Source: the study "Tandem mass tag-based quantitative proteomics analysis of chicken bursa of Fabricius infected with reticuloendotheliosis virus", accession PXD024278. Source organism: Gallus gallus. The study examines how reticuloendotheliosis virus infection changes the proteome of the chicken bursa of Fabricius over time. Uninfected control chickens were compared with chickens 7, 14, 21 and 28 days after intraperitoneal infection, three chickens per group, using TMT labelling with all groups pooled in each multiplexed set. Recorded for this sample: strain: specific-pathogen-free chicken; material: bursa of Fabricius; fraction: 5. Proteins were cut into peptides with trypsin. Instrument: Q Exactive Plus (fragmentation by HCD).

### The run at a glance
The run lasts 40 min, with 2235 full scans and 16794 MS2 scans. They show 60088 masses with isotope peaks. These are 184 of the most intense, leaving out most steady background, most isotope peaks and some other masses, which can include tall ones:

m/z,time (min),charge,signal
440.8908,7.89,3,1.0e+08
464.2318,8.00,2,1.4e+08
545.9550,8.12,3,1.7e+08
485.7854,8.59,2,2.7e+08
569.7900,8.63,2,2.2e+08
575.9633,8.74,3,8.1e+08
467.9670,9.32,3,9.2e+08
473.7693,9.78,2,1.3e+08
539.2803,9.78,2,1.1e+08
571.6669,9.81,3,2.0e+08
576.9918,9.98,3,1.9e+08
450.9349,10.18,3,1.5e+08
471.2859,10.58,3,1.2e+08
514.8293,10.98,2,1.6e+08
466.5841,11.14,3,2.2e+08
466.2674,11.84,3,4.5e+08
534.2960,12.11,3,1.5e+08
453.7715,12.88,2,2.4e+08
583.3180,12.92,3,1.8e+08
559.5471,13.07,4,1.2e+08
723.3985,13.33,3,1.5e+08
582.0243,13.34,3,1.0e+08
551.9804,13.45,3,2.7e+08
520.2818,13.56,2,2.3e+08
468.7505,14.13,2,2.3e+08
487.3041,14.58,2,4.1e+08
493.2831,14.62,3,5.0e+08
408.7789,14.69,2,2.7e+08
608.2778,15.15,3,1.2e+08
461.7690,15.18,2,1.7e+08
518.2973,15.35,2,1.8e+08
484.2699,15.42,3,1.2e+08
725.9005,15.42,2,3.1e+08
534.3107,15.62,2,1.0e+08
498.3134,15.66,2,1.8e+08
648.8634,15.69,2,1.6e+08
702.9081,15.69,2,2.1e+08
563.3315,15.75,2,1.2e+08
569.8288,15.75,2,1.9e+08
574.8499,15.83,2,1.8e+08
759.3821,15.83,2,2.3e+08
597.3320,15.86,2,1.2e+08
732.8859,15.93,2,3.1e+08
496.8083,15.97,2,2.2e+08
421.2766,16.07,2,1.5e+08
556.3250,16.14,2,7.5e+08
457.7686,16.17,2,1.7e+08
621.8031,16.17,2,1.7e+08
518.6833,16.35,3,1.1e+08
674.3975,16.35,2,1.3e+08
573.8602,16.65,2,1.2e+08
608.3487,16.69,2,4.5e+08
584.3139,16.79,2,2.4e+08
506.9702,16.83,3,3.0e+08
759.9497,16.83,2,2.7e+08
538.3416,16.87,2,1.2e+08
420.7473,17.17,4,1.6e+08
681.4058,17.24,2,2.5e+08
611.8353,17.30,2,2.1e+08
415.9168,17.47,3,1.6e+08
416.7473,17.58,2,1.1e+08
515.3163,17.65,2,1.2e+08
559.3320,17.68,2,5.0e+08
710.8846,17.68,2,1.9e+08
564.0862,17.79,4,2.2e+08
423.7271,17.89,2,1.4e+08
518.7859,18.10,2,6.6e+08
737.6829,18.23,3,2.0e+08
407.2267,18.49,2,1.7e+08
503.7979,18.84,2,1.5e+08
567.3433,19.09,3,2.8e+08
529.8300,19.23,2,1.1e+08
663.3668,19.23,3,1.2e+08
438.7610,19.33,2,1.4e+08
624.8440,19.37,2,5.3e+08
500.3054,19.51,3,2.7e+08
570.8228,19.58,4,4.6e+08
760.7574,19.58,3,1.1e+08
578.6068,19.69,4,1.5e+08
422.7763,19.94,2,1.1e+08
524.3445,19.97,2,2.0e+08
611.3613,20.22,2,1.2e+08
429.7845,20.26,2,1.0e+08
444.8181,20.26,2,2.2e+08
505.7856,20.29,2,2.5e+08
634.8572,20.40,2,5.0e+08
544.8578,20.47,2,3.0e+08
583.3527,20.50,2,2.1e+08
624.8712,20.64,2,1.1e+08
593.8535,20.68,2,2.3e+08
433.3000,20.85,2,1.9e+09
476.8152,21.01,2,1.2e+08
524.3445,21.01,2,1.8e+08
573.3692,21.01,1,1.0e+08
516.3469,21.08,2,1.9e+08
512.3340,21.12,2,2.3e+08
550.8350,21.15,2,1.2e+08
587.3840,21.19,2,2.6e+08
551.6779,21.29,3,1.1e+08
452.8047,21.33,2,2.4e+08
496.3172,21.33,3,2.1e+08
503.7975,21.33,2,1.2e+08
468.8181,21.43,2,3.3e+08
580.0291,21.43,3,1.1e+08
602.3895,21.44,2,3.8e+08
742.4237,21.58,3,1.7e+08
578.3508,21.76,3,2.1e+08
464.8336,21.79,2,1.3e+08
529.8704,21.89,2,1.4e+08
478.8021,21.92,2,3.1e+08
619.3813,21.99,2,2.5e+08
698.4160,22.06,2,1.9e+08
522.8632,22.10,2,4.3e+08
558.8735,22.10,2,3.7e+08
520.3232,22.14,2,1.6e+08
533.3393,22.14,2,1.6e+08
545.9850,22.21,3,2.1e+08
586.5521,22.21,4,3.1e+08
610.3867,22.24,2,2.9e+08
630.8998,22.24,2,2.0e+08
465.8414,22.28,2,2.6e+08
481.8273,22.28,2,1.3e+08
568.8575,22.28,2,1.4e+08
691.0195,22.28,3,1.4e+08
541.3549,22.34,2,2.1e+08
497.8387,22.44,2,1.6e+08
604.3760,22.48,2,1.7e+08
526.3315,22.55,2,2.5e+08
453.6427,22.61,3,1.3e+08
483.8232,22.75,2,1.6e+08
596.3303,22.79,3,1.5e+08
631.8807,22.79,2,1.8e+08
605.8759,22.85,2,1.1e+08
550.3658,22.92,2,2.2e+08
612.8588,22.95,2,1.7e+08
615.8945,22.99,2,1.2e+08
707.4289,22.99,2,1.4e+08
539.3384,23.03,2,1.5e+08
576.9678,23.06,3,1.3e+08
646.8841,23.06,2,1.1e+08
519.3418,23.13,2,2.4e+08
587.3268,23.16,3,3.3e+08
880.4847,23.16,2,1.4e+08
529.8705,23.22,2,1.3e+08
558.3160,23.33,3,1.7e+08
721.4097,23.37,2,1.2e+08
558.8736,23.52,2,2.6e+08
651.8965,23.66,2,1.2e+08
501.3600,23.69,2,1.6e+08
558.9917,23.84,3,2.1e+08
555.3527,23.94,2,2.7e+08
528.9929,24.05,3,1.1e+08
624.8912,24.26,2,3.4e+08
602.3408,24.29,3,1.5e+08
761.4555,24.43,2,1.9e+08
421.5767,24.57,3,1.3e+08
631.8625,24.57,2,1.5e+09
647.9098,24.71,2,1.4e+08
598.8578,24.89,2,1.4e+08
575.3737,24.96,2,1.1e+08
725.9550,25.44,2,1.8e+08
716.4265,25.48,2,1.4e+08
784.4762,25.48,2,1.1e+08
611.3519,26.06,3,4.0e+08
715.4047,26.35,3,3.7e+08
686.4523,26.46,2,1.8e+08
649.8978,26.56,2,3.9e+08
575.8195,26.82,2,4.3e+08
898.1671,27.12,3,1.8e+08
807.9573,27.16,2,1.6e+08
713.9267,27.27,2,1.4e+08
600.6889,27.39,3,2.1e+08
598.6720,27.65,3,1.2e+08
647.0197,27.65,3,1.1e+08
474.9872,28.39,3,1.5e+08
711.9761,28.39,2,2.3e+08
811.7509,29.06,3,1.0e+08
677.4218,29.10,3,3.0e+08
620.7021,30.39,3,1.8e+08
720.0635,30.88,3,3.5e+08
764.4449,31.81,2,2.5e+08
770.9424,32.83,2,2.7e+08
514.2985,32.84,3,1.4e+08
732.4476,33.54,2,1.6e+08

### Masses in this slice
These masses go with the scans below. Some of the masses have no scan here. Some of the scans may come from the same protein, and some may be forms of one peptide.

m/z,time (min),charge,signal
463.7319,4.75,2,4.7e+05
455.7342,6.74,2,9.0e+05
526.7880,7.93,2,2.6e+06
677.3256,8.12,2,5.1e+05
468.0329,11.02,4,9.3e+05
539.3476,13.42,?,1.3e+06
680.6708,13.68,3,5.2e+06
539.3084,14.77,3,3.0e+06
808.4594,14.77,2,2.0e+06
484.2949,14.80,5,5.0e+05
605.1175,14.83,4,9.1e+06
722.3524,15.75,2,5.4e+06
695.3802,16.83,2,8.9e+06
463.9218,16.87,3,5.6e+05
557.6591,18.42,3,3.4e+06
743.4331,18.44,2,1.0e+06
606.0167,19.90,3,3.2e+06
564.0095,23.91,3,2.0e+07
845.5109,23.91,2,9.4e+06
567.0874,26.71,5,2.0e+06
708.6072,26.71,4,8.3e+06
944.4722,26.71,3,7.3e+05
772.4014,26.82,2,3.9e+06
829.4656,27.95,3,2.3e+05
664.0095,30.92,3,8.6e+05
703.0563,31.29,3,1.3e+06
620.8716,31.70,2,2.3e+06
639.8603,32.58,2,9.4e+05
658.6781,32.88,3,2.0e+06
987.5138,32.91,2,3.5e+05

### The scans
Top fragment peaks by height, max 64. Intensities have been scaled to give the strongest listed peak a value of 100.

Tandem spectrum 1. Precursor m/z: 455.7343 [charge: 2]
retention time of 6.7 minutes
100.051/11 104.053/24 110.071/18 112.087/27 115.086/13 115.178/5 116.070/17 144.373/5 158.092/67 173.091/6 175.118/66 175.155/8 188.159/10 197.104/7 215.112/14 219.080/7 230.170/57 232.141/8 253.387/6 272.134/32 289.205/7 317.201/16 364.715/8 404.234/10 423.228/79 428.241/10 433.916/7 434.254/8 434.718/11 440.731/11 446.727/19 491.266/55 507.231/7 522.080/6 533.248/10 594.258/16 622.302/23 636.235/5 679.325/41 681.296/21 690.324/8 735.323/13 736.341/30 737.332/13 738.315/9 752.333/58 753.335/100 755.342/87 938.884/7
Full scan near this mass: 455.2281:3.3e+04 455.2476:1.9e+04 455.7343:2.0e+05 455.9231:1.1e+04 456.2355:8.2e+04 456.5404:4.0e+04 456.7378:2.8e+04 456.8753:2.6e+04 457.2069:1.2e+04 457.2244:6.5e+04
Best candidate: [TMT6plex]-SSSMGGR
Conf.: high
Runners-up: none in contention
Source protein: RBMX like 1 (RBMXL1, F1NZD3)
Annotated peaks:
104.053	imm(M)
112.087	imm(R-NH3)
158.092	y1-NH3
175.118	y1
215.112	y2-NH3
230.170	whole tag
232.141	y2
272.134	y3-NH3
289.205	a1
317.201	b1
404.234	b2
446.727	precursor-H2O 2+
491.266	b3
507.231	y5
594.258	y6
622.302	b4
679.325	b5
736.341	b6

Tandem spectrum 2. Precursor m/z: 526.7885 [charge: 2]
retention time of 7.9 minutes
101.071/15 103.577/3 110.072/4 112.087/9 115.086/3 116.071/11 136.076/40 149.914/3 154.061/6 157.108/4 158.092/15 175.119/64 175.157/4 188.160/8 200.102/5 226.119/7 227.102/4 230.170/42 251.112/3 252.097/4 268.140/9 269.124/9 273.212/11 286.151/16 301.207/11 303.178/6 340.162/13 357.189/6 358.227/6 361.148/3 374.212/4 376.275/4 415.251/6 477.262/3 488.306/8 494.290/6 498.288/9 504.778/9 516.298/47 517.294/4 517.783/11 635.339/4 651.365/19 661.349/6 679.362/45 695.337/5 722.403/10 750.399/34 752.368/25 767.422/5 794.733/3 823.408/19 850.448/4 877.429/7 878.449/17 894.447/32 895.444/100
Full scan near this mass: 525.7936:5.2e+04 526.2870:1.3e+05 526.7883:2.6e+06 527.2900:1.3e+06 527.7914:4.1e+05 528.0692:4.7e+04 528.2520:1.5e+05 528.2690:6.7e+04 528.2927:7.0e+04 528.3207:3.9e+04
Best candidate: [TMT6plex]-AGGTYAQR
Conf.: high
Runners-up: none in contention
Source protein: Immunoglobulin superfamily member 3 (IGSF3, A0A8V0XZV7)
Annotated peaks:
101.071	imm(Q)
112.087	imm(R-NH3)
136.076	imm(Y)
157.108	y1-H2O
158.092	y1-NH3
175.119	y1
200.102	int(AQ)
230.170	whole tag
273.212	a1
286.151	y2-NH3
301.207	b1
303.178	y2
357.189	y3-NH3
358.227	b2
374.212	y3
415.251	b3
488.306	a4
498.288	b4-H2O
516.298	b4
517.783	precursor-H2O 2+
651.365	a5
661.349	b5-H2O
679.362	b5
722.403	a6
750.399	b6
752.368	y7
878.449	b7

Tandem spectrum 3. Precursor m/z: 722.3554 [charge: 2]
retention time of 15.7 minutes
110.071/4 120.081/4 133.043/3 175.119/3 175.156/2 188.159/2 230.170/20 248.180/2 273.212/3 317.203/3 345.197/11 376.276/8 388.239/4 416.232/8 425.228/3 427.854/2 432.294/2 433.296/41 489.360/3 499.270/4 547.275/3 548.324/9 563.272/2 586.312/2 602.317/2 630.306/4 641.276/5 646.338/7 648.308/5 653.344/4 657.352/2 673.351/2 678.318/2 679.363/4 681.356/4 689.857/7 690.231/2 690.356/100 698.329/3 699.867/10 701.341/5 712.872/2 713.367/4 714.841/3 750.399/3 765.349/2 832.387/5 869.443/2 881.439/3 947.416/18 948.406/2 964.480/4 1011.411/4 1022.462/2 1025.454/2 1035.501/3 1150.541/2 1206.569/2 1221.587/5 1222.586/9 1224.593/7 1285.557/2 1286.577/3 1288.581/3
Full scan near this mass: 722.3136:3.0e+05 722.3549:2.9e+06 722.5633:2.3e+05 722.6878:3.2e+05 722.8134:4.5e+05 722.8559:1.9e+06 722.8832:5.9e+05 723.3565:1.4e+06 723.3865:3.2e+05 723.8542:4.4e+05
Best candidate: [TMT6plex]-DAM[Oxidation]MAMN[Deamidated]GK[TMT6plex]
Conf.: fairly high
Runners-up: [TMT6plex]-DAMM[Oxidation]AMN[Deamidated]GK[TMT6plex], very low
Positional isomers that this scan does not fully resolve.
Source protein: RNA binding motif (RNP1, RRM) protein 3 (RBM3, A0A8V1AH21)
Annotated peaks under the best match:
230.170	whole tag
317.203	a1
345.197	b1
376.276	y1
388.239	a2
416.232	b2
433.296	y2
499.270	b3-CH4SO
548.324	y3
563.272	b3
679.363	y4
690.356	precursor-CH4SO 2+
750.399	y5
765.349	b5
832.387	b6-CH4SO
881.439	y6
947.416	b7-CH4SO
964.480	y7-CH4SO
1011.411	b7

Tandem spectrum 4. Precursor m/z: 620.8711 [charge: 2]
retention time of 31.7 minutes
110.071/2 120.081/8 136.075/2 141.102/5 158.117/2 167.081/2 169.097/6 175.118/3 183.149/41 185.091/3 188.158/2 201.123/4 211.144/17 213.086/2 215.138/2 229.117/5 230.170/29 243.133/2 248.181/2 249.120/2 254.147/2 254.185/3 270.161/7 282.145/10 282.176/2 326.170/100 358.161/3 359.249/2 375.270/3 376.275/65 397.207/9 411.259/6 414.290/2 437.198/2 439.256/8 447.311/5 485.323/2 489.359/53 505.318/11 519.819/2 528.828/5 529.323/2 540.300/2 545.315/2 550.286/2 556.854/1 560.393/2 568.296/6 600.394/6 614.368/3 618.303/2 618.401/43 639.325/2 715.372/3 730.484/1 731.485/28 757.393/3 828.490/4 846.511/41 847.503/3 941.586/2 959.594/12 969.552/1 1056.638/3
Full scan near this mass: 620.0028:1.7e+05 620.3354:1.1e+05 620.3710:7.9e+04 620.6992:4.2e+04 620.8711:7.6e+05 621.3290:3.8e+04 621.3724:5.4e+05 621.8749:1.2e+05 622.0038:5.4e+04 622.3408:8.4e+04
Best candidate: [Acetyl]-AAPLDLELK[TMT6plex]
Conf.: high
Runners-up: none in contention
Source protein: Prefoldin subunit 1 (PFDN1, A0A8V0XUR1)
Annotated peaks:
141.102	int(AP-CO)
167.081	b2-H2O
169.097	int(AP)
183.149	int(PL-CO)
185.091	b2
201.123	int(LD-CO)
211.144	int(PL)
215.138	int(LE-CO)
229.117	int(LD)
230.170	whole tag
243.133	int(LE)
254.147	a3
282.145	b3
326.170	int(PLD)
358.161	int(DLE)
359.249	y1-NH3
376.275	y1
397.207	int(APLD)
439.256	int(PLDL)
489.359	y2
519.819	y7-H2O 2+
528.828	y7 2+
568.296	int(PLDLE)
600.394	y3-H2O
618.401	y3
731.485	y4
846.511	y5
941.586	y6-H2O
959.594	y6
Likely also present: [TMT6plex]-ALAENC[Carbamidomethyl]LVPDLWAR [z=3] - y1 175.118, b2 414.290, y4 545.315, b4 614.368, y6 757.393, y8 969.552

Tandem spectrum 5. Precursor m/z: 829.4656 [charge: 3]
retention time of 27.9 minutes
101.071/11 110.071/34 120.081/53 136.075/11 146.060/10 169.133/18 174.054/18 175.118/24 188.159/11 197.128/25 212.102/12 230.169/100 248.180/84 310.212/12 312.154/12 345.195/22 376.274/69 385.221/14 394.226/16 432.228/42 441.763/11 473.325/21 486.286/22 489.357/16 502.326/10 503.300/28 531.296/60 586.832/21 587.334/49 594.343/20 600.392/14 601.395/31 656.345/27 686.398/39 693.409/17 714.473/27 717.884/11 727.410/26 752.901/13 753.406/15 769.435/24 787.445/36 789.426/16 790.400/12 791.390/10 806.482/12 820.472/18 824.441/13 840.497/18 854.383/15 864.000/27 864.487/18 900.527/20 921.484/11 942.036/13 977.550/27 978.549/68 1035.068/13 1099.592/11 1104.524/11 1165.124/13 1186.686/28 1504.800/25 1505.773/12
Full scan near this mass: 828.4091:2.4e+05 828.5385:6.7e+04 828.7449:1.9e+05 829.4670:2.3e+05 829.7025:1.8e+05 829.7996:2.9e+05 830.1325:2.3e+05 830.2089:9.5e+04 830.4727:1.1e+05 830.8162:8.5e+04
Best candidate: [TMT6plex]-DSVPVIAAPSMW[Dioxidation]TRPQIK[TMT6plex]
Conf.: medium
Runners-up: [TMT6plex]-DSVPVIAAPSM[Dioxidation]WTRPQIK[TMT6plex], very low
Positional isomers that this scan does not fully resolve.
Source protein: Golgi resident protein GCP60 (ACBD3, A0A8V0YUV6)
Annotated peaks under the best match:
101.071	imm(Q)
230.169	whole tag
310.212	int(PVI)
345.195	b1
376.274	y1
432.228	b2
489.357	y2
503.300	a3
531.296	b3
586.832	y7-NH3 2+
600.392	y3-NH3
714.473	y4
727.410	b5
752.901	y10 2+
753.406	y10 2+ 13C
840.497	b6
978.549	y15 2+
1504.800	y10

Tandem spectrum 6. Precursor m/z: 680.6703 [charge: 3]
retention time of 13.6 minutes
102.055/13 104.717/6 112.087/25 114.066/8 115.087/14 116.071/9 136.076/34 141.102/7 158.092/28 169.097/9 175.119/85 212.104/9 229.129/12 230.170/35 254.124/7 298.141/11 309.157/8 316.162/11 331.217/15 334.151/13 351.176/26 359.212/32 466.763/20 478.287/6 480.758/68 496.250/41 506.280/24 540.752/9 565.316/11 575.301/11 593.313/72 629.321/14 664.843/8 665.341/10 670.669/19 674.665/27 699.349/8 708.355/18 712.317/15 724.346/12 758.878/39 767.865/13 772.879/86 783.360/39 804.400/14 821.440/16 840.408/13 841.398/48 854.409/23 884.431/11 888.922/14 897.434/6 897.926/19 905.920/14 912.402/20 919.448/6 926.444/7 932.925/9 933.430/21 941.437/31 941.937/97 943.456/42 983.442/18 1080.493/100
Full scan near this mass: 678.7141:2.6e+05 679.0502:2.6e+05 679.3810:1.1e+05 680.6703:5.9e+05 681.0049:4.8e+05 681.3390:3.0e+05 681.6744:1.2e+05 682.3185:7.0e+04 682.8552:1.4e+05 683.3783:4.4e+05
Best candidate: [TMT6plex]-EFSPNRPAEASEYSAR
Conf.: high
Runners-up: none in contention
Source protein: Tankyrase 1 binding protein 1 (TNKS1BP1, A0A8V1A0V8)
Annotated peaks:
102.055	imm(E)
112.087	imm(R-NH3)
136.076	imm(Y)
141.102	int(PA-CO)
158.092	y1-NH3
169.097	int(PA)
175.119	y1
212.104	int(PN)
229.129	y2-NH3
230.170	whole tag
298.141	int(PAE)
316.162	y3-NH3
331.217	a1
359.212	b1
478.287	a2
480.758	b6 2+
496.250	y4
506.280	b2
540.752	y10 2+
565.316	a3
575.301	b3-H2O
593.313	b3
629.321	b9 2+
664.843	b10 2+
665.341	b10 2+ 13C
674.665	precursor-H2O 3+
699.349	b11-H2O 2+
708.355	b11 2+
724.346	y13 2+
767.865	y14 2+
772.879	b12 2+
783.360	y7
804.400	b5
841.398	y15 2+
854.409	b13 2+
888.922	b14-H2O 2+
897.926	b14 2+
912.402	y8
983.442	y9
1080.493	y10

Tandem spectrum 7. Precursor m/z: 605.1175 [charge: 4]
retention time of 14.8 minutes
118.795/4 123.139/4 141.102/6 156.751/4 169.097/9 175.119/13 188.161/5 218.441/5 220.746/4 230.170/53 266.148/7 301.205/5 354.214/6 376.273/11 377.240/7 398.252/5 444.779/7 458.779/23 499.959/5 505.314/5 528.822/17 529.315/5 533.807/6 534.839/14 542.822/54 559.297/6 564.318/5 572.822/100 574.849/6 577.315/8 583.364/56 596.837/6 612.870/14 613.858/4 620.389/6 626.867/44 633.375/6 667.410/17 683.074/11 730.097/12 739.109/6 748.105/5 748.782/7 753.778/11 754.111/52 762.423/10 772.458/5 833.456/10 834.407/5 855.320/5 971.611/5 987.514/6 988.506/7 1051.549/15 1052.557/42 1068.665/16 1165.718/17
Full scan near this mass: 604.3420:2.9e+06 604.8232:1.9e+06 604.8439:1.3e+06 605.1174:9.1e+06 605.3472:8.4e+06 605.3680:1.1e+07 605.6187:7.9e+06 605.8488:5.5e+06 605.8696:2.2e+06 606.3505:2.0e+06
Best candidate: [TMT6plex]-AEEK[TMT6plex]PAPAPPAATK[TMT6plex]PVR
Conf.: high
Runners-up: none in contention
Source protein: Flavin containing dimethylaniline monoxygenase 4 (PRRC2C, A0A8V0YP40)
Annotated peaks:
175.119	y1
230.170	whole tag
266.148	int(PAP)
301.205	b1
354.214	y3-NH3
458.779	b4 2+
534.839	y8 2+
542.822	b6 2+
559.297	b3
574.849	y9-NH3 2+
583.364	y9 2+
620.389	y14 3+
626.867	b8 2+
667.410	y11 2+
683.074	b14 3+
971.611	y7
1068.665	y8
1165.718	y9

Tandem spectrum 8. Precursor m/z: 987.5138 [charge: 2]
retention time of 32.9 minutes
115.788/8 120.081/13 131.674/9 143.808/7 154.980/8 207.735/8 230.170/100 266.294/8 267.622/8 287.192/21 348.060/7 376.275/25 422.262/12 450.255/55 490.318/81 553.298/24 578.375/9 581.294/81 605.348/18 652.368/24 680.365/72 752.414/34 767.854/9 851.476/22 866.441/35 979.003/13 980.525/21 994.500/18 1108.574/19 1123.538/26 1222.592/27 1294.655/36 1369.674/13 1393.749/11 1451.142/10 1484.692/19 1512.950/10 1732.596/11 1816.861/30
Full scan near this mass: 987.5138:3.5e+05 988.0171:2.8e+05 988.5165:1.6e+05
Best candidate: [TMT6plex]-GYMVWQEVFDNK[TMT6plex]
Conf.: high
Runners-up: none in contention
Source protein: Beta-hexosaminidase (HEXB, F1NTQ2)
Annotated peaks:
120.081	imm(F)
230.170	whole tag
287.192	b1
376.275	y1
422.262	a2
450.255	b2
490.318	y2
553.298	a3
581.294	b3
605.348	y3
652.368	a4
680.365	b4
752.414	y4
851.476	y5
866.441	b5
979.003	precursor-NH3 2+
980.525	y6
994.500	b6
1108.574	y7
1123.538	b7
1222.592	b8
1294.655	y8
1369.674	b9
1393.749	y9
1484.692	b10

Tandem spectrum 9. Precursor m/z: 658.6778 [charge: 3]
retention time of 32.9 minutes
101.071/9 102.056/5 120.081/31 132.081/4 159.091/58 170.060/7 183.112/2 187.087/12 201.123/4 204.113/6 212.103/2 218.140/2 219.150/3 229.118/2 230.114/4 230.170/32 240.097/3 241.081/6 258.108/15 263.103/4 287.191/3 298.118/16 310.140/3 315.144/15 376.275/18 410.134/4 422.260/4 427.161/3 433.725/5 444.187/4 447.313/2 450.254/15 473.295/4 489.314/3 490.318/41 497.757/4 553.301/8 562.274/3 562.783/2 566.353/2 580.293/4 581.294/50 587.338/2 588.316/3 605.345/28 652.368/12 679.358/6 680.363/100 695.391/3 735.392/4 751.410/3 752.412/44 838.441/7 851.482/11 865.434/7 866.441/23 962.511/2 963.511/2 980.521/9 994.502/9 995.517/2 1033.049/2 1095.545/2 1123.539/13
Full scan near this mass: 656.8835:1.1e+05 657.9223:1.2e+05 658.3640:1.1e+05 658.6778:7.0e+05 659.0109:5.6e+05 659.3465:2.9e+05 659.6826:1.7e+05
The same neutral mass as scan 8, at another charge and at about the same time. Recurring here: that scan's b6, b7, y1, y2, y3, y4, y5 and y6.
Best candidate: [TMT6plex]-GYMVWQEVFDNK[TMT6plex]
Conf.: high
Runners-up: none in contention
Source protein: Beta-hexosaminidase (HEXB, F1NTQ2)
Annotated peaks:
101.071	imm(Q)
102.056	imm(E)
120.081	imm(F)
159.091	imm(W)
201.123	int(EV-CO)
229.118	int(EV)
230.114	int(QE-CO)
230.170	whole tag
240.097	int(QE-H2O)
258.108	int(QE)
263.103	int(FD)
287.191	b1
315.144	int(WQ)
376.275	y1
422.260	a2
444.187	int(WQE)
450.254	b2
473.295	y2-NH3
490.318	y2
553.301	a3
581.294	b3
587.338	y3-H2O
588.316	y3-NH3
605.345	y3
652.368	a4
680.363	b4
735.392	y4-NH3
752.412	y4
838.441	a5
851.482	y5
866.441	b5
962.511	y6-H2O
963.511	y6-H2O 13C
980.521	y6
994.502	b6
1095.545	a7
1123.539	b7

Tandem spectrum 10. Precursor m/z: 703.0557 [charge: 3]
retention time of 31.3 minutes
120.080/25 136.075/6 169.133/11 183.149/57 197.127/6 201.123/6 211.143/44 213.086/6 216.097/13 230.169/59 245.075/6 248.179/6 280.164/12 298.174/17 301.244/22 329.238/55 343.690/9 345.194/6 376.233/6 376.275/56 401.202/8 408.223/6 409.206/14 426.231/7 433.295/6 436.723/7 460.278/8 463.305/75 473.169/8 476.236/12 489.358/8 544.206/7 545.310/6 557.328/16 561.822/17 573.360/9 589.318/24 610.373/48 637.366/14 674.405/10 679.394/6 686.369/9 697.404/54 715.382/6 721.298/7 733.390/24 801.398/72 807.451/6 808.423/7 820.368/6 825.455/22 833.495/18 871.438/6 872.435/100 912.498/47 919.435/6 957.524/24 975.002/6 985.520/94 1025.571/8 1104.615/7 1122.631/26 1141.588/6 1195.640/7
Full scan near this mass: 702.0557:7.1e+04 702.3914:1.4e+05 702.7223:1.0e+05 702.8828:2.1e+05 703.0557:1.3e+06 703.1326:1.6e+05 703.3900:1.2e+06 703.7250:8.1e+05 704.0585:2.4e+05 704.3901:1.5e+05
Best candidate: [TMT6plex]-VPMEDALPLSQSFSK[TMT6plex]
Conf.: high
Runners-up: none in contention
Source protein: ATP binding cassette subfamily A member 8 (ABCA8, A0A8V1ACU8)
Annotated peaks:
120.080	imm(F)
183.149	int(LP-CO)
201.123	int(LS)
211.143	int(LP)
216.097	int(SQ)
230.169	whole tag
245.075	int(ED)
280.164	int(PLS-H2O)
298.174	int(PLS)
301.244	a1
329.238	b1
376.275	y1
426.231	int(PLSQ)
463.305	y2
473.169	int(PMED)
544.206	int(PMEDA)
557.328	b3
561.822	y8 2+
610.373	y3
679.394	y4-H2O
686.369	b4
697.404	y4
801.398	b5
807.451	y5-H2O
825.455	y5
872.435	b6
912.498	y6
957.524	a7
985.520	b7
1025.571	y7
1104.615	y8-H2O
1122.631	y8
1195.640	b9

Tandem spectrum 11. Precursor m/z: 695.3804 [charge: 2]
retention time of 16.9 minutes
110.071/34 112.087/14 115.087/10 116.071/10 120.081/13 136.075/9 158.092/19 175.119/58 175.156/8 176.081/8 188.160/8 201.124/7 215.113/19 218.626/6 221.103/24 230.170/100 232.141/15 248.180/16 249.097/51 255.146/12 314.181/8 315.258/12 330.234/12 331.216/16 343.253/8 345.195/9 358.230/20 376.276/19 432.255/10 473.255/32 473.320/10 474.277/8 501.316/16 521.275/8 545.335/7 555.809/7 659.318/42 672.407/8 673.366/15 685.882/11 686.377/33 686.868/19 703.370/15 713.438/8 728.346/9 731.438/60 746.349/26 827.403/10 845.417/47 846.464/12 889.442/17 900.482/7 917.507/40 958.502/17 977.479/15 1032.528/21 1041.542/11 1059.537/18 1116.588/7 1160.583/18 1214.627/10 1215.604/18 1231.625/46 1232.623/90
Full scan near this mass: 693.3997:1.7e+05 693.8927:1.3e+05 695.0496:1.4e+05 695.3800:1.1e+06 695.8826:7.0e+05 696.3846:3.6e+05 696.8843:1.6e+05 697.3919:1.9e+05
Best candidate: [TMT6plex]-QDADSVITVGR
Conf.: high
Runners-up: none in contention
Source protein: Golgi resident protein GCP60 (ACBD3, A0A8V0YUV6)
Annotated peaks:
112.087	imm(R-NH3)
158.092	y1-NH3
175.119	y1
201.124	int(TV)
215.113	y2-NH3
230.170	whole tag
232.141	y2
314.181	y3-NH3
330.234	a1
358.230	b1
432.255	y4
473.255	b2
545.335	y5
659.318	b4
686.377	precursor-H2O 2+
686.868	precursor-NH3 2+
728.346	b5-H2O
731.438	y7
746.349	b5
827.403	b6-H2O
845.417	b6
846.464	y8
900.482	y9-NH3
917.507	y9
958.502	b7
1032.528	y10
1041.542	b8-H2O

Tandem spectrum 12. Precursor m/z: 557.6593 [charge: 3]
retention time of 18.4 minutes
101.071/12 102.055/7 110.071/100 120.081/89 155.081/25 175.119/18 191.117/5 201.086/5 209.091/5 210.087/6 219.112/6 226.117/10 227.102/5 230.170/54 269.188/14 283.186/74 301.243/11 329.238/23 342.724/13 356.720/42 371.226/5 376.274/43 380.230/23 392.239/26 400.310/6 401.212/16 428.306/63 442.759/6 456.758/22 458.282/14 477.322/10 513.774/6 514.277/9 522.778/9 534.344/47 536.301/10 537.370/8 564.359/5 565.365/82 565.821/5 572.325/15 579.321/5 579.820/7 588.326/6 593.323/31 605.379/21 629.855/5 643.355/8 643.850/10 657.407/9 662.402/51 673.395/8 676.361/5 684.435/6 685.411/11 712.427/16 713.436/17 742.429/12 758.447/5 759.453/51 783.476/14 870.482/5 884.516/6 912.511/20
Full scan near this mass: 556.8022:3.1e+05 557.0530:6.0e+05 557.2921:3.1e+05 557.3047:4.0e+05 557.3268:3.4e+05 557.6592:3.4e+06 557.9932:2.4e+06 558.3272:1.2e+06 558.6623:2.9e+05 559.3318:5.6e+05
Best candidate: [TMT6plex]-VVHFAEPGAGTK[TMT6plex]
Conf.: high
Runners-up: none in contention
Source protein: Nuclear FMR1 interacting protein 2 (NUFIP2, A0A8V1APT7)
Annotated peaks:
102.055	imm(E)
110.071	imm(H)
120.081	imm(F)
155.081	int(PG)
191.117	int(FA-CO)
201.086	int(AE)
209.091	int(EP-H2O)
219.112	int(FA)
226.117	int(PGA)
227.102	int(EP)
230.170	whole tag
283.186	b3 2+
301.243	a1
329.238	b1
356.720	b4 2+
371.226	y6-H2O 2+
376.274	y1
380.230	y6 2+
392.239	b5 2+
400.310	a2
428.306	b2
456.758	b6 2+
477.322	y2
534.344	y3
537.370	a3
565.365	b3
605.379	y4
662.402	y5
684.435	a4
712.427	b4
742.429	y6-NH3
759.453	y6
783.476	b5
870.482	y7-H2O
884.516	a6
912.511	b6

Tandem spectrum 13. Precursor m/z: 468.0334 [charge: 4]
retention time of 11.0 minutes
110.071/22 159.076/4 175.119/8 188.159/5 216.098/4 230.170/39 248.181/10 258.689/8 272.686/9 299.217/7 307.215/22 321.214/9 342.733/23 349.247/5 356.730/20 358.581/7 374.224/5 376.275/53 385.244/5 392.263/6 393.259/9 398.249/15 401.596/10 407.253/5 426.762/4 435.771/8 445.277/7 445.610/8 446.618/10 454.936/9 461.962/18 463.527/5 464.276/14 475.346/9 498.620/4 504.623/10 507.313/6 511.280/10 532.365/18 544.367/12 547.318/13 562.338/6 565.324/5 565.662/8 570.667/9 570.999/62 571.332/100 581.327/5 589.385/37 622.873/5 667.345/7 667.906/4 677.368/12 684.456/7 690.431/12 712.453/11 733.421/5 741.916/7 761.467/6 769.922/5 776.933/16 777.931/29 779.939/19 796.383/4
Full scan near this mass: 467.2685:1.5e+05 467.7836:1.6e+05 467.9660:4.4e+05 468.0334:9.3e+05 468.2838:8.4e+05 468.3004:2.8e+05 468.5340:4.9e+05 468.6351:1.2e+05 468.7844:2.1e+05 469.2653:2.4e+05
Best candidate: unidentified

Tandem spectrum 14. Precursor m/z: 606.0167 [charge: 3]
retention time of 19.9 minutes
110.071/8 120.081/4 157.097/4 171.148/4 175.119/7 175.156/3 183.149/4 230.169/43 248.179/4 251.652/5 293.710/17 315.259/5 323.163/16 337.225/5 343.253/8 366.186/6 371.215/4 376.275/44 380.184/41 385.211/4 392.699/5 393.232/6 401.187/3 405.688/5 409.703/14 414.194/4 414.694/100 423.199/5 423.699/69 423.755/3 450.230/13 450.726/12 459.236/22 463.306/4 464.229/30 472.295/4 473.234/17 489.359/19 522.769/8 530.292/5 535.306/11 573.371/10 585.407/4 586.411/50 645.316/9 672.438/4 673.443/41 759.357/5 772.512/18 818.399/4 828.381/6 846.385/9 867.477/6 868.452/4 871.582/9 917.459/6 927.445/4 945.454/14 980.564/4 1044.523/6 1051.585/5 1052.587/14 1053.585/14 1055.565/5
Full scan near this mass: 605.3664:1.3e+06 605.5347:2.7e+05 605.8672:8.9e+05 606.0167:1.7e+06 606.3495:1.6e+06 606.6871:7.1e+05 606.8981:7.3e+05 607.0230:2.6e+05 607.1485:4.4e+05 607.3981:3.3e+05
Best candidate: [TMT6plex]-YHDNSVVVSPLK[TMT6plex]
Conf.: high
Runners-up: none in contention
Source protein: Ubiquitin-like modifier-activating enzyme ATG7 (ATG7, Q5ZKY2)
Annotated peaks:
110.071	imm(H)
230.169	whole tag
293.710	y3 2+
323.163	b3 2+
337.225	y4 2+
376.275	y1
380.184	b4 2+
393.232	b1
414.694	b5-H2O 2+
423.699	b5 2+
464.229	b6-H2O 2+
473.234	b6 2+
489.359	y2
522.769	b7 2+
530.292	b2
586.411	y3
645.316	b3
673.443	y4
759.357	b4
772.512	y5
818.399	a5
828.381	b5-H2O
846.385	b5
871.582	y6
917.459	a6
927.445	b6-H2O
945.454	b6
1044.523	b7

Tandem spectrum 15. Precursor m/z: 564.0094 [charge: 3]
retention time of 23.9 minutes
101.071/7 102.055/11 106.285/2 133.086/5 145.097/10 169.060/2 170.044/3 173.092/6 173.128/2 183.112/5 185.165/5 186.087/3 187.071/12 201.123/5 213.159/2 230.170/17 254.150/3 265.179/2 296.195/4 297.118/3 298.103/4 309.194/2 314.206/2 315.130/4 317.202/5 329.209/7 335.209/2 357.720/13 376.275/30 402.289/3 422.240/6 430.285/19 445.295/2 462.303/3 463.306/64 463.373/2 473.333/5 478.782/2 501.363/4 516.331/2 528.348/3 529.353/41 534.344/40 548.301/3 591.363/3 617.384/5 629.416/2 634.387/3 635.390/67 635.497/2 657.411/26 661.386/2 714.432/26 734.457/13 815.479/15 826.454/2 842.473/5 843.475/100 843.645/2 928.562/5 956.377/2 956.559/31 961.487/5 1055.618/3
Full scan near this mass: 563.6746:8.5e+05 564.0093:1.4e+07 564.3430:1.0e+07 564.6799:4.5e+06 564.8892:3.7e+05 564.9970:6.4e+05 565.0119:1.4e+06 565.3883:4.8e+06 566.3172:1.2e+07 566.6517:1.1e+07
Best candidate: [TMT6plex]-SLVQGELVTASK[TMT6plex]
Conf.: high
Runners-up: none in contention
Source protein: Alpha-adducin (ADD1, A0A8V0YW97)
Annotated peaks:
101.071	imm(Q)
102.055	imm(E)
145.097	int(TA-CO)
169.060	int(GE-H2O)
173.092	int(TA)
173.128	int(VT-CO)
183.112	int(VT-H2O)
185.165	int(LV-CO)
186.087	int(QG)
187.071	int(GE)
201.123	int(VT)
213.159	int(LV)
230.170	whole tag
296.195	int(LVT-H2O)
297.118	int(QGE-H2O)
309.194	y4-H2O 2+
314.206	int(LVT)
315.130	int(QGE)
317.202	b1
376.275	y1
402.289	a2
430.285	b2
445.295	y2-H2O
463.306	y2
501.363	a3
516.331	y3-H2O
529.353	b3
534.344	y3
617.384	y4-H2O
629.416	a4
635.390	y4
657.411	b4
714.432	b5
734.457	y5
815.479	a6
826.454	b6-NH3
843.475	b6
928.562	a7
956.559	b7
1055.618	b8

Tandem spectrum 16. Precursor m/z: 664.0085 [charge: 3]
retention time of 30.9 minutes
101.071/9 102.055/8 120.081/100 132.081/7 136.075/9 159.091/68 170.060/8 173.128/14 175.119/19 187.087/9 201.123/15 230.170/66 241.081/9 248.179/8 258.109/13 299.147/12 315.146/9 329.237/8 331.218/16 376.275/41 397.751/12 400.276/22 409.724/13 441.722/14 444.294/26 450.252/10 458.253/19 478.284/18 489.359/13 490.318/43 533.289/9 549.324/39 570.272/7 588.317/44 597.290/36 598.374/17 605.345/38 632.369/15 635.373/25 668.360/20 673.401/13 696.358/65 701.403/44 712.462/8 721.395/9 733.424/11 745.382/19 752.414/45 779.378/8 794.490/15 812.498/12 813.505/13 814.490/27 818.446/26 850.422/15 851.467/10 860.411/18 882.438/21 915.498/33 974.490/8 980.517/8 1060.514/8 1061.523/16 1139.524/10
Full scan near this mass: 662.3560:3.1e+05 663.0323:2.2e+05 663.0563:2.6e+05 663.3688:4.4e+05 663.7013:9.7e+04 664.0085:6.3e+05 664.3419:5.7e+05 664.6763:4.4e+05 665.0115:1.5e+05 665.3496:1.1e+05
Compared with scan 8, the neutral mass is about 15.99 Da heavier. The peaks in common include that scan's b2, y1, y2, y3, y4 and y6. Moved by the same mass: scan 8's b3 to 597.290, b4 to 696.358, b5 to 882.438.
Best candidate: [TMT6plex]-GYM[Oxidation]VWQEVFDNK[TMT6plex]
Conf.: high
Runners-up: none in contention
Source protein: Beta-hexosaminidase (HEXB, F1NTQ2)
Annotated peaks:
101.071	imm(Q)
102.055	imm(E)
120.081	imm(F)
136.075	imm(Y)
159.091	imm(W)
230.170	whole tag
258.109	int(QE)
315.146	int(WQ)
376.275	y1
450.252	b2
490.318	y2
533.289	b3-CH4SO
588.317	y3-NH3
597.290	b3
605.345	y3
668.360	a4
696.358	b4
752.414	y4
882.438	b5
980.517	y6

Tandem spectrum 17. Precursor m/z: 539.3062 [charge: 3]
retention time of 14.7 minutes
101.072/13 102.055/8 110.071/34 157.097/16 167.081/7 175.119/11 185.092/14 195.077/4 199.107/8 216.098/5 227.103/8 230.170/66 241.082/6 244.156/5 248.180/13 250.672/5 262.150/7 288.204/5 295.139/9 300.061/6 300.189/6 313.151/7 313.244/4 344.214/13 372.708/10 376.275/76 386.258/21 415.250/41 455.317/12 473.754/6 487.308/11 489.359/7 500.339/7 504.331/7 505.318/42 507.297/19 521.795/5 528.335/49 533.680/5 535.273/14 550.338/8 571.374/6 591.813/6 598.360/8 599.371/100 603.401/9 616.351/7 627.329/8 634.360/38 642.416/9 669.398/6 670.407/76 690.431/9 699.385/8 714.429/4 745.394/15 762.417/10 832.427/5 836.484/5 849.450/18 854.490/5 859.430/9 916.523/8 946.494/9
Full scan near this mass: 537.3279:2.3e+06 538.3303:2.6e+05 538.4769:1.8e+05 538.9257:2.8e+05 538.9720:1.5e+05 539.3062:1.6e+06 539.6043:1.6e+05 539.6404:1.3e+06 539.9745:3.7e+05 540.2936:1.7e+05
Best candidate: [TMT6plex]-NAIAAPSQEEK[TMT6plex]
Conf.: high
Runners-up: none in contention
Source protein: ATP binding cassette subfamily A member 8 (ABCA8, A0A8V1ACU8)
Annotated peaks:
101.072	imm(Q)
102.055	imm(E)
157.097	int(PS-CO)
167.081	int(PS-H2O)
185.092	int(PS)
216.098	int(SQ)
230.170	whole tag
244.156	y2-H2O 2+
295.139	int(PSQ-H2O)
313.151	int(PSQ)
344.214	b1
372.708	y4-H2O 2+
376.275	y1
415.250	b2
473.754	y6 2+
487.308	y2-H2O
500.339	a3
505.318	y2
528.335	b3
571.374	a4
599.371	b4
616.351	y3-H2O
634.360	y3
642.416	a5
670.407	b5
745.394	y4-NH3
762.417	y4
832.427	y5-NH3
836.484	b7-H2O
849.450	y5
854.490	b7
946.494	y6

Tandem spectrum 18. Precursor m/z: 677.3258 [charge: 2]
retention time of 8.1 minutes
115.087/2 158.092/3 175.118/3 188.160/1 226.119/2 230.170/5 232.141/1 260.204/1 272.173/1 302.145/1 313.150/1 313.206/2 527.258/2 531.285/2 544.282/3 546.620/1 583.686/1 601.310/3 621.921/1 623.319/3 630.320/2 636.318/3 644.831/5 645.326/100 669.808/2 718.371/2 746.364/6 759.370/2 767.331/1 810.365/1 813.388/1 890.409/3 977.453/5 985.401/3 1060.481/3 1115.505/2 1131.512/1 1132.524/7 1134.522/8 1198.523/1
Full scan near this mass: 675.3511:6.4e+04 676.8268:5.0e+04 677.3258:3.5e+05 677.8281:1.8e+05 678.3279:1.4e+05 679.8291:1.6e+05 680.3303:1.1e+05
Best candidate: [TMT6plex]-M[Oxidation]SMSQPQSGR
Conf.: fairly high
Runners-up: none in contention
Source protein: LIM and cysteine rich domains 1 (LMCD1, E1BQR6)
Annotated peaks:
158.092	y1-NH3
175.118	y1
230.170	whole tag
232.141	y2
302.145	y3-NH3
527.258	y5-NH3
544.282	y5
645.326	precursor-CH4SO 2+
746.364	b5-CH4SO
759.370	y7
810.365	b5
890.409	y8
977.453	y9

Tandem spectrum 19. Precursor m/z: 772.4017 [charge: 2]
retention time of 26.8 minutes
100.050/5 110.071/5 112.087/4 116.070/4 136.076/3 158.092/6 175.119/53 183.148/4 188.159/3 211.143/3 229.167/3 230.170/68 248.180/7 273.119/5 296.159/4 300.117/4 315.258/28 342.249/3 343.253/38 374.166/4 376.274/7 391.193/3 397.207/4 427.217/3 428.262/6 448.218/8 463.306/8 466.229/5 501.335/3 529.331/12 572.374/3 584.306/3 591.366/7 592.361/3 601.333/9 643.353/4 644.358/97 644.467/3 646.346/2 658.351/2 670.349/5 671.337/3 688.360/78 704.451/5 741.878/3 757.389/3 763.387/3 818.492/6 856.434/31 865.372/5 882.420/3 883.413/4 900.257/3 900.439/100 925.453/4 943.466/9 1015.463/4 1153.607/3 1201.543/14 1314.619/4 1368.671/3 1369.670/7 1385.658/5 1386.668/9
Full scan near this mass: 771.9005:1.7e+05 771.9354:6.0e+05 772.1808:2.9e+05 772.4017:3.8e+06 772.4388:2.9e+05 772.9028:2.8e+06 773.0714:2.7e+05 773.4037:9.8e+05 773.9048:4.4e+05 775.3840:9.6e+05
Best candidate: [TMT6plex]-IWDPDSPLTDR
Conf.: high
Runners-up: none in contention
Source protein: Metastasis-associated protein MTA3 (MTA3, A0A8V0ZDZ1)
Annotated peaks:
112.087	imm(R-NH3)
158.092	y1-NH3
175.119	y1
183.148	int(PL-CO)
211.143	int(PL)
230.170	whole tag
273.119	y2-NH3
300.117	int(PDS)
315.258	a1
343.253	b1
374.166	y3-NH3
391.193	y3
427.217	int(PLTD)
501.335	a2
529.331	b2
584.306	y5-NH3
601.333	y5
644.358	b3
670.349	y6-H2O
671.337	y6-NH3
688.360	y6
763.387	precursor-H2O 2+
856.434	b5
883.413	y8-NH3
900.439	y8
925.453	b6-H2O
943.466	b6
1015.463	y9
1153.607	b8
1201.543	y10
1369.670	b10

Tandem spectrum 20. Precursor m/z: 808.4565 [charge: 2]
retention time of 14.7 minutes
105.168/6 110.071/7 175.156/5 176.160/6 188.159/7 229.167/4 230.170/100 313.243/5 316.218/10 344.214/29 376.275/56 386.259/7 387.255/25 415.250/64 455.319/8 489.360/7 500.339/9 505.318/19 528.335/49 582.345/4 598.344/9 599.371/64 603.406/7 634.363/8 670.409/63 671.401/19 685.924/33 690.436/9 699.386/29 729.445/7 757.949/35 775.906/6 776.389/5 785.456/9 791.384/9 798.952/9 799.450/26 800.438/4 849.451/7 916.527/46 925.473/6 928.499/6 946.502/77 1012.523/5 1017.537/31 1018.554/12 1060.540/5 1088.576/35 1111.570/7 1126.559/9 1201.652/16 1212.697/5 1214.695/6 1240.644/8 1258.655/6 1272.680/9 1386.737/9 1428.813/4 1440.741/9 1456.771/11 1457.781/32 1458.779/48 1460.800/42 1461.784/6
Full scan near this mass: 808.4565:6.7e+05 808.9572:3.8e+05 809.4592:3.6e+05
Same neutral mass as scan 17, in a different charge state and at about the same time. Recurring here: that scan's b3, b4, b5, y1, y2, y3, y5 and y6.
Best candidate: [TMT6plex]-NAIAAPSQEEK[TMT6plex]
Conf.: high
Runners-up: none in contention
Source protein: ATP binding cassette subfamily A member 8 (ABCA8, A0A8V1ACU8)
Annotated peaks:
230.170	whole tag
316.218	a1
344.214	b1
376.275	y1
387.255	a2
415.250	b2
500.339	a3
505.318	y2
528.335	b3
582.345	b4-NH3
599.371	b4
634.363	y3
670.409	b5
799.450	precursor-H2O 2+
849.451	y5
928.499	y6-H2O
946.502	y6
1017.537	y7
1088.576	y8
1201.652	y9
1240.644	b10

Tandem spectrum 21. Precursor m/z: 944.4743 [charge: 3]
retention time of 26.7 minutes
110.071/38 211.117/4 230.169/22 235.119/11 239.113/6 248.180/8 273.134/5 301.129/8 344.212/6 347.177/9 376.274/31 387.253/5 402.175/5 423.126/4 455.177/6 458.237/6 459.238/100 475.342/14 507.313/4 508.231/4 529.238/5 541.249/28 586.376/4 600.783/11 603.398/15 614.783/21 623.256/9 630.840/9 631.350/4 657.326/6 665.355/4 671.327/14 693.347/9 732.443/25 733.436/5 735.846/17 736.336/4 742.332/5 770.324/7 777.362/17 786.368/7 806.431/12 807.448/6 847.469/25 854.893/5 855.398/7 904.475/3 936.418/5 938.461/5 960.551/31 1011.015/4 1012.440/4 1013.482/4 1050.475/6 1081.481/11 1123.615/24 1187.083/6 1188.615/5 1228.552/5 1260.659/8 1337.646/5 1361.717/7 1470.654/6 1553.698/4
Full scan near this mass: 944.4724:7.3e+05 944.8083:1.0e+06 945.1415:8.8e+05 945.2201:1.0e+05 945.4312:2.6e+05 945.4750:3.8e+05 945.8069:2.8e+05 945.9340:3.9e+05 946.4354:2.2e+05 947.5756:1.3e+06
Best candidate: [TMT6plex]-NDPHLC[Carbamidomethyl]DFIETHYLDEQVK[TMT6plex]
Conf.: high
Runners-up: none in contention
Source protein: Ferritin heavy chain (FTH, P08267)
Annotated peaks:
110.071	imm(H)
211.117	int(TH-CO)
230.169	whole tag
235.119	int(PH)
239.113	int(TH)
273.134	int(HY-CO)
301.129	int(HY)
344.212	b1
347.177	b4 2+
376.274	y1
402.175	int(THY)
459.238	b2
475.342	y2
508.231	int(PHLC[Carbamidomethyl])
529.238	int(HYLD)
541.249	b7 2+
586.376	y3-NH3
603.398	y3
614.783	b8 2+
623.256	int(PHLC[Carbamidomethyl]D)
630.840	y8 2+
665.355	a4
671.327	b9 2+
693.347	b4
732.443	y4
735.846	b10 2+
770.324	int(PHLC[Carbamidomethyl]DF)
777.362	b11-H2O 2+
786.368	b11 2+
806.431	b5
847.469	y5
854.893	b12 2+
855.398	b12 2+ 13C
936.418	b13 2+
938.461	precursor-H2O 3+
960.551	y6
1013.482	y14 2+
1050.475	b15 2+
1081.481	b7
1123.615	y7
1187.083	y17 2+
1228.552	b8
1260.659	y8
1361.717	y9
1553.698	b11-H2O

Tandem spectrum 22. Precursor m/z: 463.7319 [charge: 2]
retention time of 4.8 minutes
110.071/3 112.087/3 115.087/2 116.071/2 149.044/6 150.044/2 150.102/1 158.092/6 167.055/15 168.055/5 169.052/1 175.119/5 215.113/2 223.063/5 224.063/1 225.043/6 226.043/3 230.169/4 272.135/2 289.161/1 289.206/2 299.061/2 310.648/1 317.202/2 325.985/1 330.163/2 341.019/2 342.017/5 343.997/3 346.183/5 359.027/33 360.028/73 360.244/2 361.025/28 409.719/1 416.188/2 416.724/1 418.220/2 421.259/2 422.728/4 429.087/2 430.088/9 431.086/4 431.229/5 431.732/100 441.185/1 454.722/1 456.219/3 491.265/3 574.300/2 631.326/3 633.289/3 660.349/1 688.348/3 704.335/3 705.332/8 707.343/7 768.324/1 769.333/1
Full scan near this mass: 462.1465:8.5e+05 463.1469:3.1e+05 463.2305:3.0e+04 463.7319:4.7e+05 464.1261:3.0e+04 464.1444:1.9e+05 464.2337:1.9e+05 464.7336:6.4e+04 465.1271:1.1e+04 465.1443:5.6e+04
Compared with scan 1, this peptide measures about 16.00 Da heavier. Recurring here: that scan's b1, b3 and y1.
Best candidate: [TMT6plex]-SSSM[Oxidation]GGR
Conf.: fairly high
Runners-up: none in contention
Source protein: RBMX like 1 (RBMXL1, F1NZD3)
Annotated peaks:
112.087	imm(R-NH3)
158.092	y1-NH3
175.119	y1
215.113	y2-NH3
230.169	whole tag
272.135	y3-NH3
289.161	y3
289.206	a1
317.202	b1
431.732	precursor-CH4SO 2+
454.722	precursor-H2O 2+
491.265	b3
574.300	b4-CH4SO
631.326	b5-CH4SO
688.348	b6-CH4SO

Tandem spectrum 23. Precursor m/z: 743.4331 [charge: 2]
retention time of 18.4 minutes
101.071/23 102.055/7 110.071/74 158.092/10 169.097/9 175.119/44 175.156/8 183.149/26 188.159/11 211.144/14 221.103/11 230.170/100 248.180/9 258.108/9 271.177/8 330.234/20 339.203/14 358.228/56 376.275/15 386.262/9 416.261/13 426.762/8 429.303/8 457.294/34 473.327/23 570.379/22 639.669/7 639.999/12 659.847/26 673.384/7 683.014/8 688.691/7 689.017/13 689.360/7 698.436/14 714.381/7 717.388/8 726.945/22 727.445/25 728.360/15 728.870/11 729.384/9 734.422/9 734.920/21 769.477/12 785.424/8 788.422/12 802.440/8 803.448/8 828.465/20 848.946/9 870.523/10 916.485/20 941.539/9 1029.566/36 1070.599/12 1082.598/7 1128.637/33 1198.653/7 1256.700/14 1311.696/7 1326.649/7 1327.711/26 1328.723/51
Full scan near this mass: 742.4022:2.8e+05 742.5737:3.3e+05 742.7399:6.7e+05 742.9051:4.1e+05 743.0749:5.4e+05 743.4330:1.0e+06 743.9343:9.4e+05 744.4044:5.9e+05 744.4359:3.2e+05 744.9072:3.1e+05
Best candidate: [TMT6plex]-QVIQATAEQIR
Conf.: high
Runners-up: none in contention
Source protein: Ubiquitin associated protein 2 like 2 (UBAP2L2, A0A8V0YAZ2)
Annotated peaks:
101.071	imm(Q)
102.055	imm(E)
158.092	y1-NH3
175.119	y1
230.170	whole tag
271.177	y2-NH3
330.234	a1
358.228	b1
416.261	y3
429.303	a2
457.294	b2
570.379	b3
698.436	b4
717.388	y6
734.422	precursor-H2O 2+
734.920	precursor-NH3 2+
769.477	b5
788.422	y7
870.523	b6
916.485	y8
1029.566	y9
1070.599	b8
1128.637	y10
1198.653	b9

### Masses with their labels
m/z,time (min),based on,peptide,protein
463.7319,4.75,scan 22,[TMT6plex]-SSSM[Oxidation]GGR,RBMXL1
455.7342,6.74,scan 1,[TMT6plex]-SSSMGGR,RBMXL1
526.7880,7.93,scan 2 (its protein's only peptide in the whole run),[TMT6plex]-AGGTYAQR,IGSF3 (rests on one peptide)
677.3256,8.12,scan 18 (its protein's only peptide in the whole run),[TMT6plex]-M[Oxidation]SMSQPQSGR,LMCD1 (rests on one peptide)
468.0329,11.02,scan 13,not assigned,-
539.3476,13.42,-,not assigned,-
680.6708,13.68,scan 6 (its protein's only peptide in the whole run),[TMT6plex]-EFSPNRPAEASEYSAR,TNKS1BP1 (rests on one peptide)
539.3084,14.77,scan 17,[TMT6plex]-NAIAAPSQEEK[TMT6plex],ABCA8
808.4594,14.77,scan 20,[TMT6plex]-NAIAAPSQEEK[TMT6plex],ABCA8
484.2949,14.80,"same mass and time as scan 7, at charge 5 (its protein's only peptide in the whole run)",[TMT6plex]-AEEK[TMT6plex]PAPAPPAATK[TMT6plex]PVR,PRRC2C (rests on one peptide)
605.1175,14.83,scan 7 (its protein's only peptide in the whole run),[TMT6plex]-AEEK[TMT6plex]PAPAPPAATK[TMT6plex]PVR,PRRC2C (rests on one peptide)
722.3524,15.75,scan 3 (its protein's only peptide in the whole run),[TMT6plex]-DAM[Oxidation]MAMN[Deamidated]GK[TMT6plex] (site uncertain),RBM3 (rests on one peptide)
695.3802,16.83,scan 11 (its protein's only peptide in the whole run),[TMT6plex]-QDADSVITVGR,ACBD3 (rests on one peptide)
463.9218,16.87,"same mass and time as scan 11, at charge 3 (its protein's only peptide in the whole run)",[TMT6plex]-QDADSVITVGR,ACBD3 (rests on one peptide)
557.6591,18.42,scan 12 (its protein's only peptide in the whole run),[TMT6plex]-VVHFAEPGAGTK[TMT6plex],NUFIP2 (rests on one peptide)
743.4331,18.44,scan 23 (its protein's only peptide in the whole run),[TMT6plex]-QVIQATAEQIR,UBAP2L2 (rests on one peptide)
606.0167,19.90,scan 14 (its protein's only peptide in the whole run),[TMT6plex]-YHDNSVVVSPLK[TMT6plex],ATG7 (rests on one peptide)
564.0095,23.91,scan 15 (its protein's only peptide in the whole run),[TMT6plex]-SLVQGELVTASK[TMT6plex],ADD1 (rests on one peptide)
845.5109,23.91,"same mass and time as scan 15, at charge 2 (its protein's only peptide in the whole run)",[TMT6plex]-SLVQGELVTASK[TMT6plex],ADD1 (rests on one peptide)
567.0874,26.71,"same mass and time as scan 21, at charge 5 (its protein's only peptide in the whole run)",[TMT6plex]-NDPHLC[Carbamidomethyl]DFIETHYLDEQVK[TMT6plex],FTH (rests on one peptide)
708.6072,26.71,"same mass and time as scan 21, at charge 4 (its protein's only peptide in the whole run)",[TMT6plex]-NDPHLC[Carbamidomethyl]DFIETHYLDEQVK[TMT6plex],FTH (rests on one peptide)
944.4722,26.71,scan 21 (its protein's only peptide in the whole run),[TMT6plex]-NDPHLC[Carbamidomethyl]DFIETHYLDEQVK[TMT6plex],FTH (rests on one peptide)
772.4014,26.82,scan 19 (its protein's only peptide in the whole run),[TMT6plex]-IWDPDSPLTDR,MTA3 (rests on one peptide)
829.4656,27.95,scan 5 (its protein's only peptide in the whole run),[TMT6plex]-DSVPVIAAPSMW[Dioxidation]TRPQIK[TMT6plex] (site uncertain),ACBD3 (rests on one peptide)
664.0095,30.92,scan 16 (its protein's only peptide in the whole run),[TMT6plex]-GYM[Oxidation]VWQEVFDNK[TMT6plex],HEXB (rests on one peptide)
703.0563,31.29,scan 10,[TMT6plex]-VPMEDALPLSQSFSK[TMT6plex],ABCA8
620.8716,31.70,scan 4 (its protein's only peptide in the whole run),[Acetyl]-AAPLDLELK[TMT6plex],PFDN1 (rests on one peptide)
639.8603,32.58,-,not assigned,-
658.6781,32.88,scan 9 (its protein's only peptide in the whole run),[TMT6plex]-GYMVWQEVFDNK[TMT6plex],HEXB (rests on one peptide)
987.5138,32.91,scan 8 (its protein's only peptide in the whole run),[TMT6plex]-GYMVWQEVFDNK[TMT6plex],HEXB (rests on one peptide)

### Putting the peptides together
- Scans 5 and 11: 2 peptides of Golgi resident protein GCP60 (ACBD3, A0A8V0YUV6). These scans cover residues 355-372 and 380-390 of its 519 residues.
- Scans 10, 17 and 20: 2 peptides of ATP binding cassette subfamily A member 8 (ABCA8, A0A8V1ACU8). These scans cover residues 1268-1278 and 1560-1574 of its 1628 residues.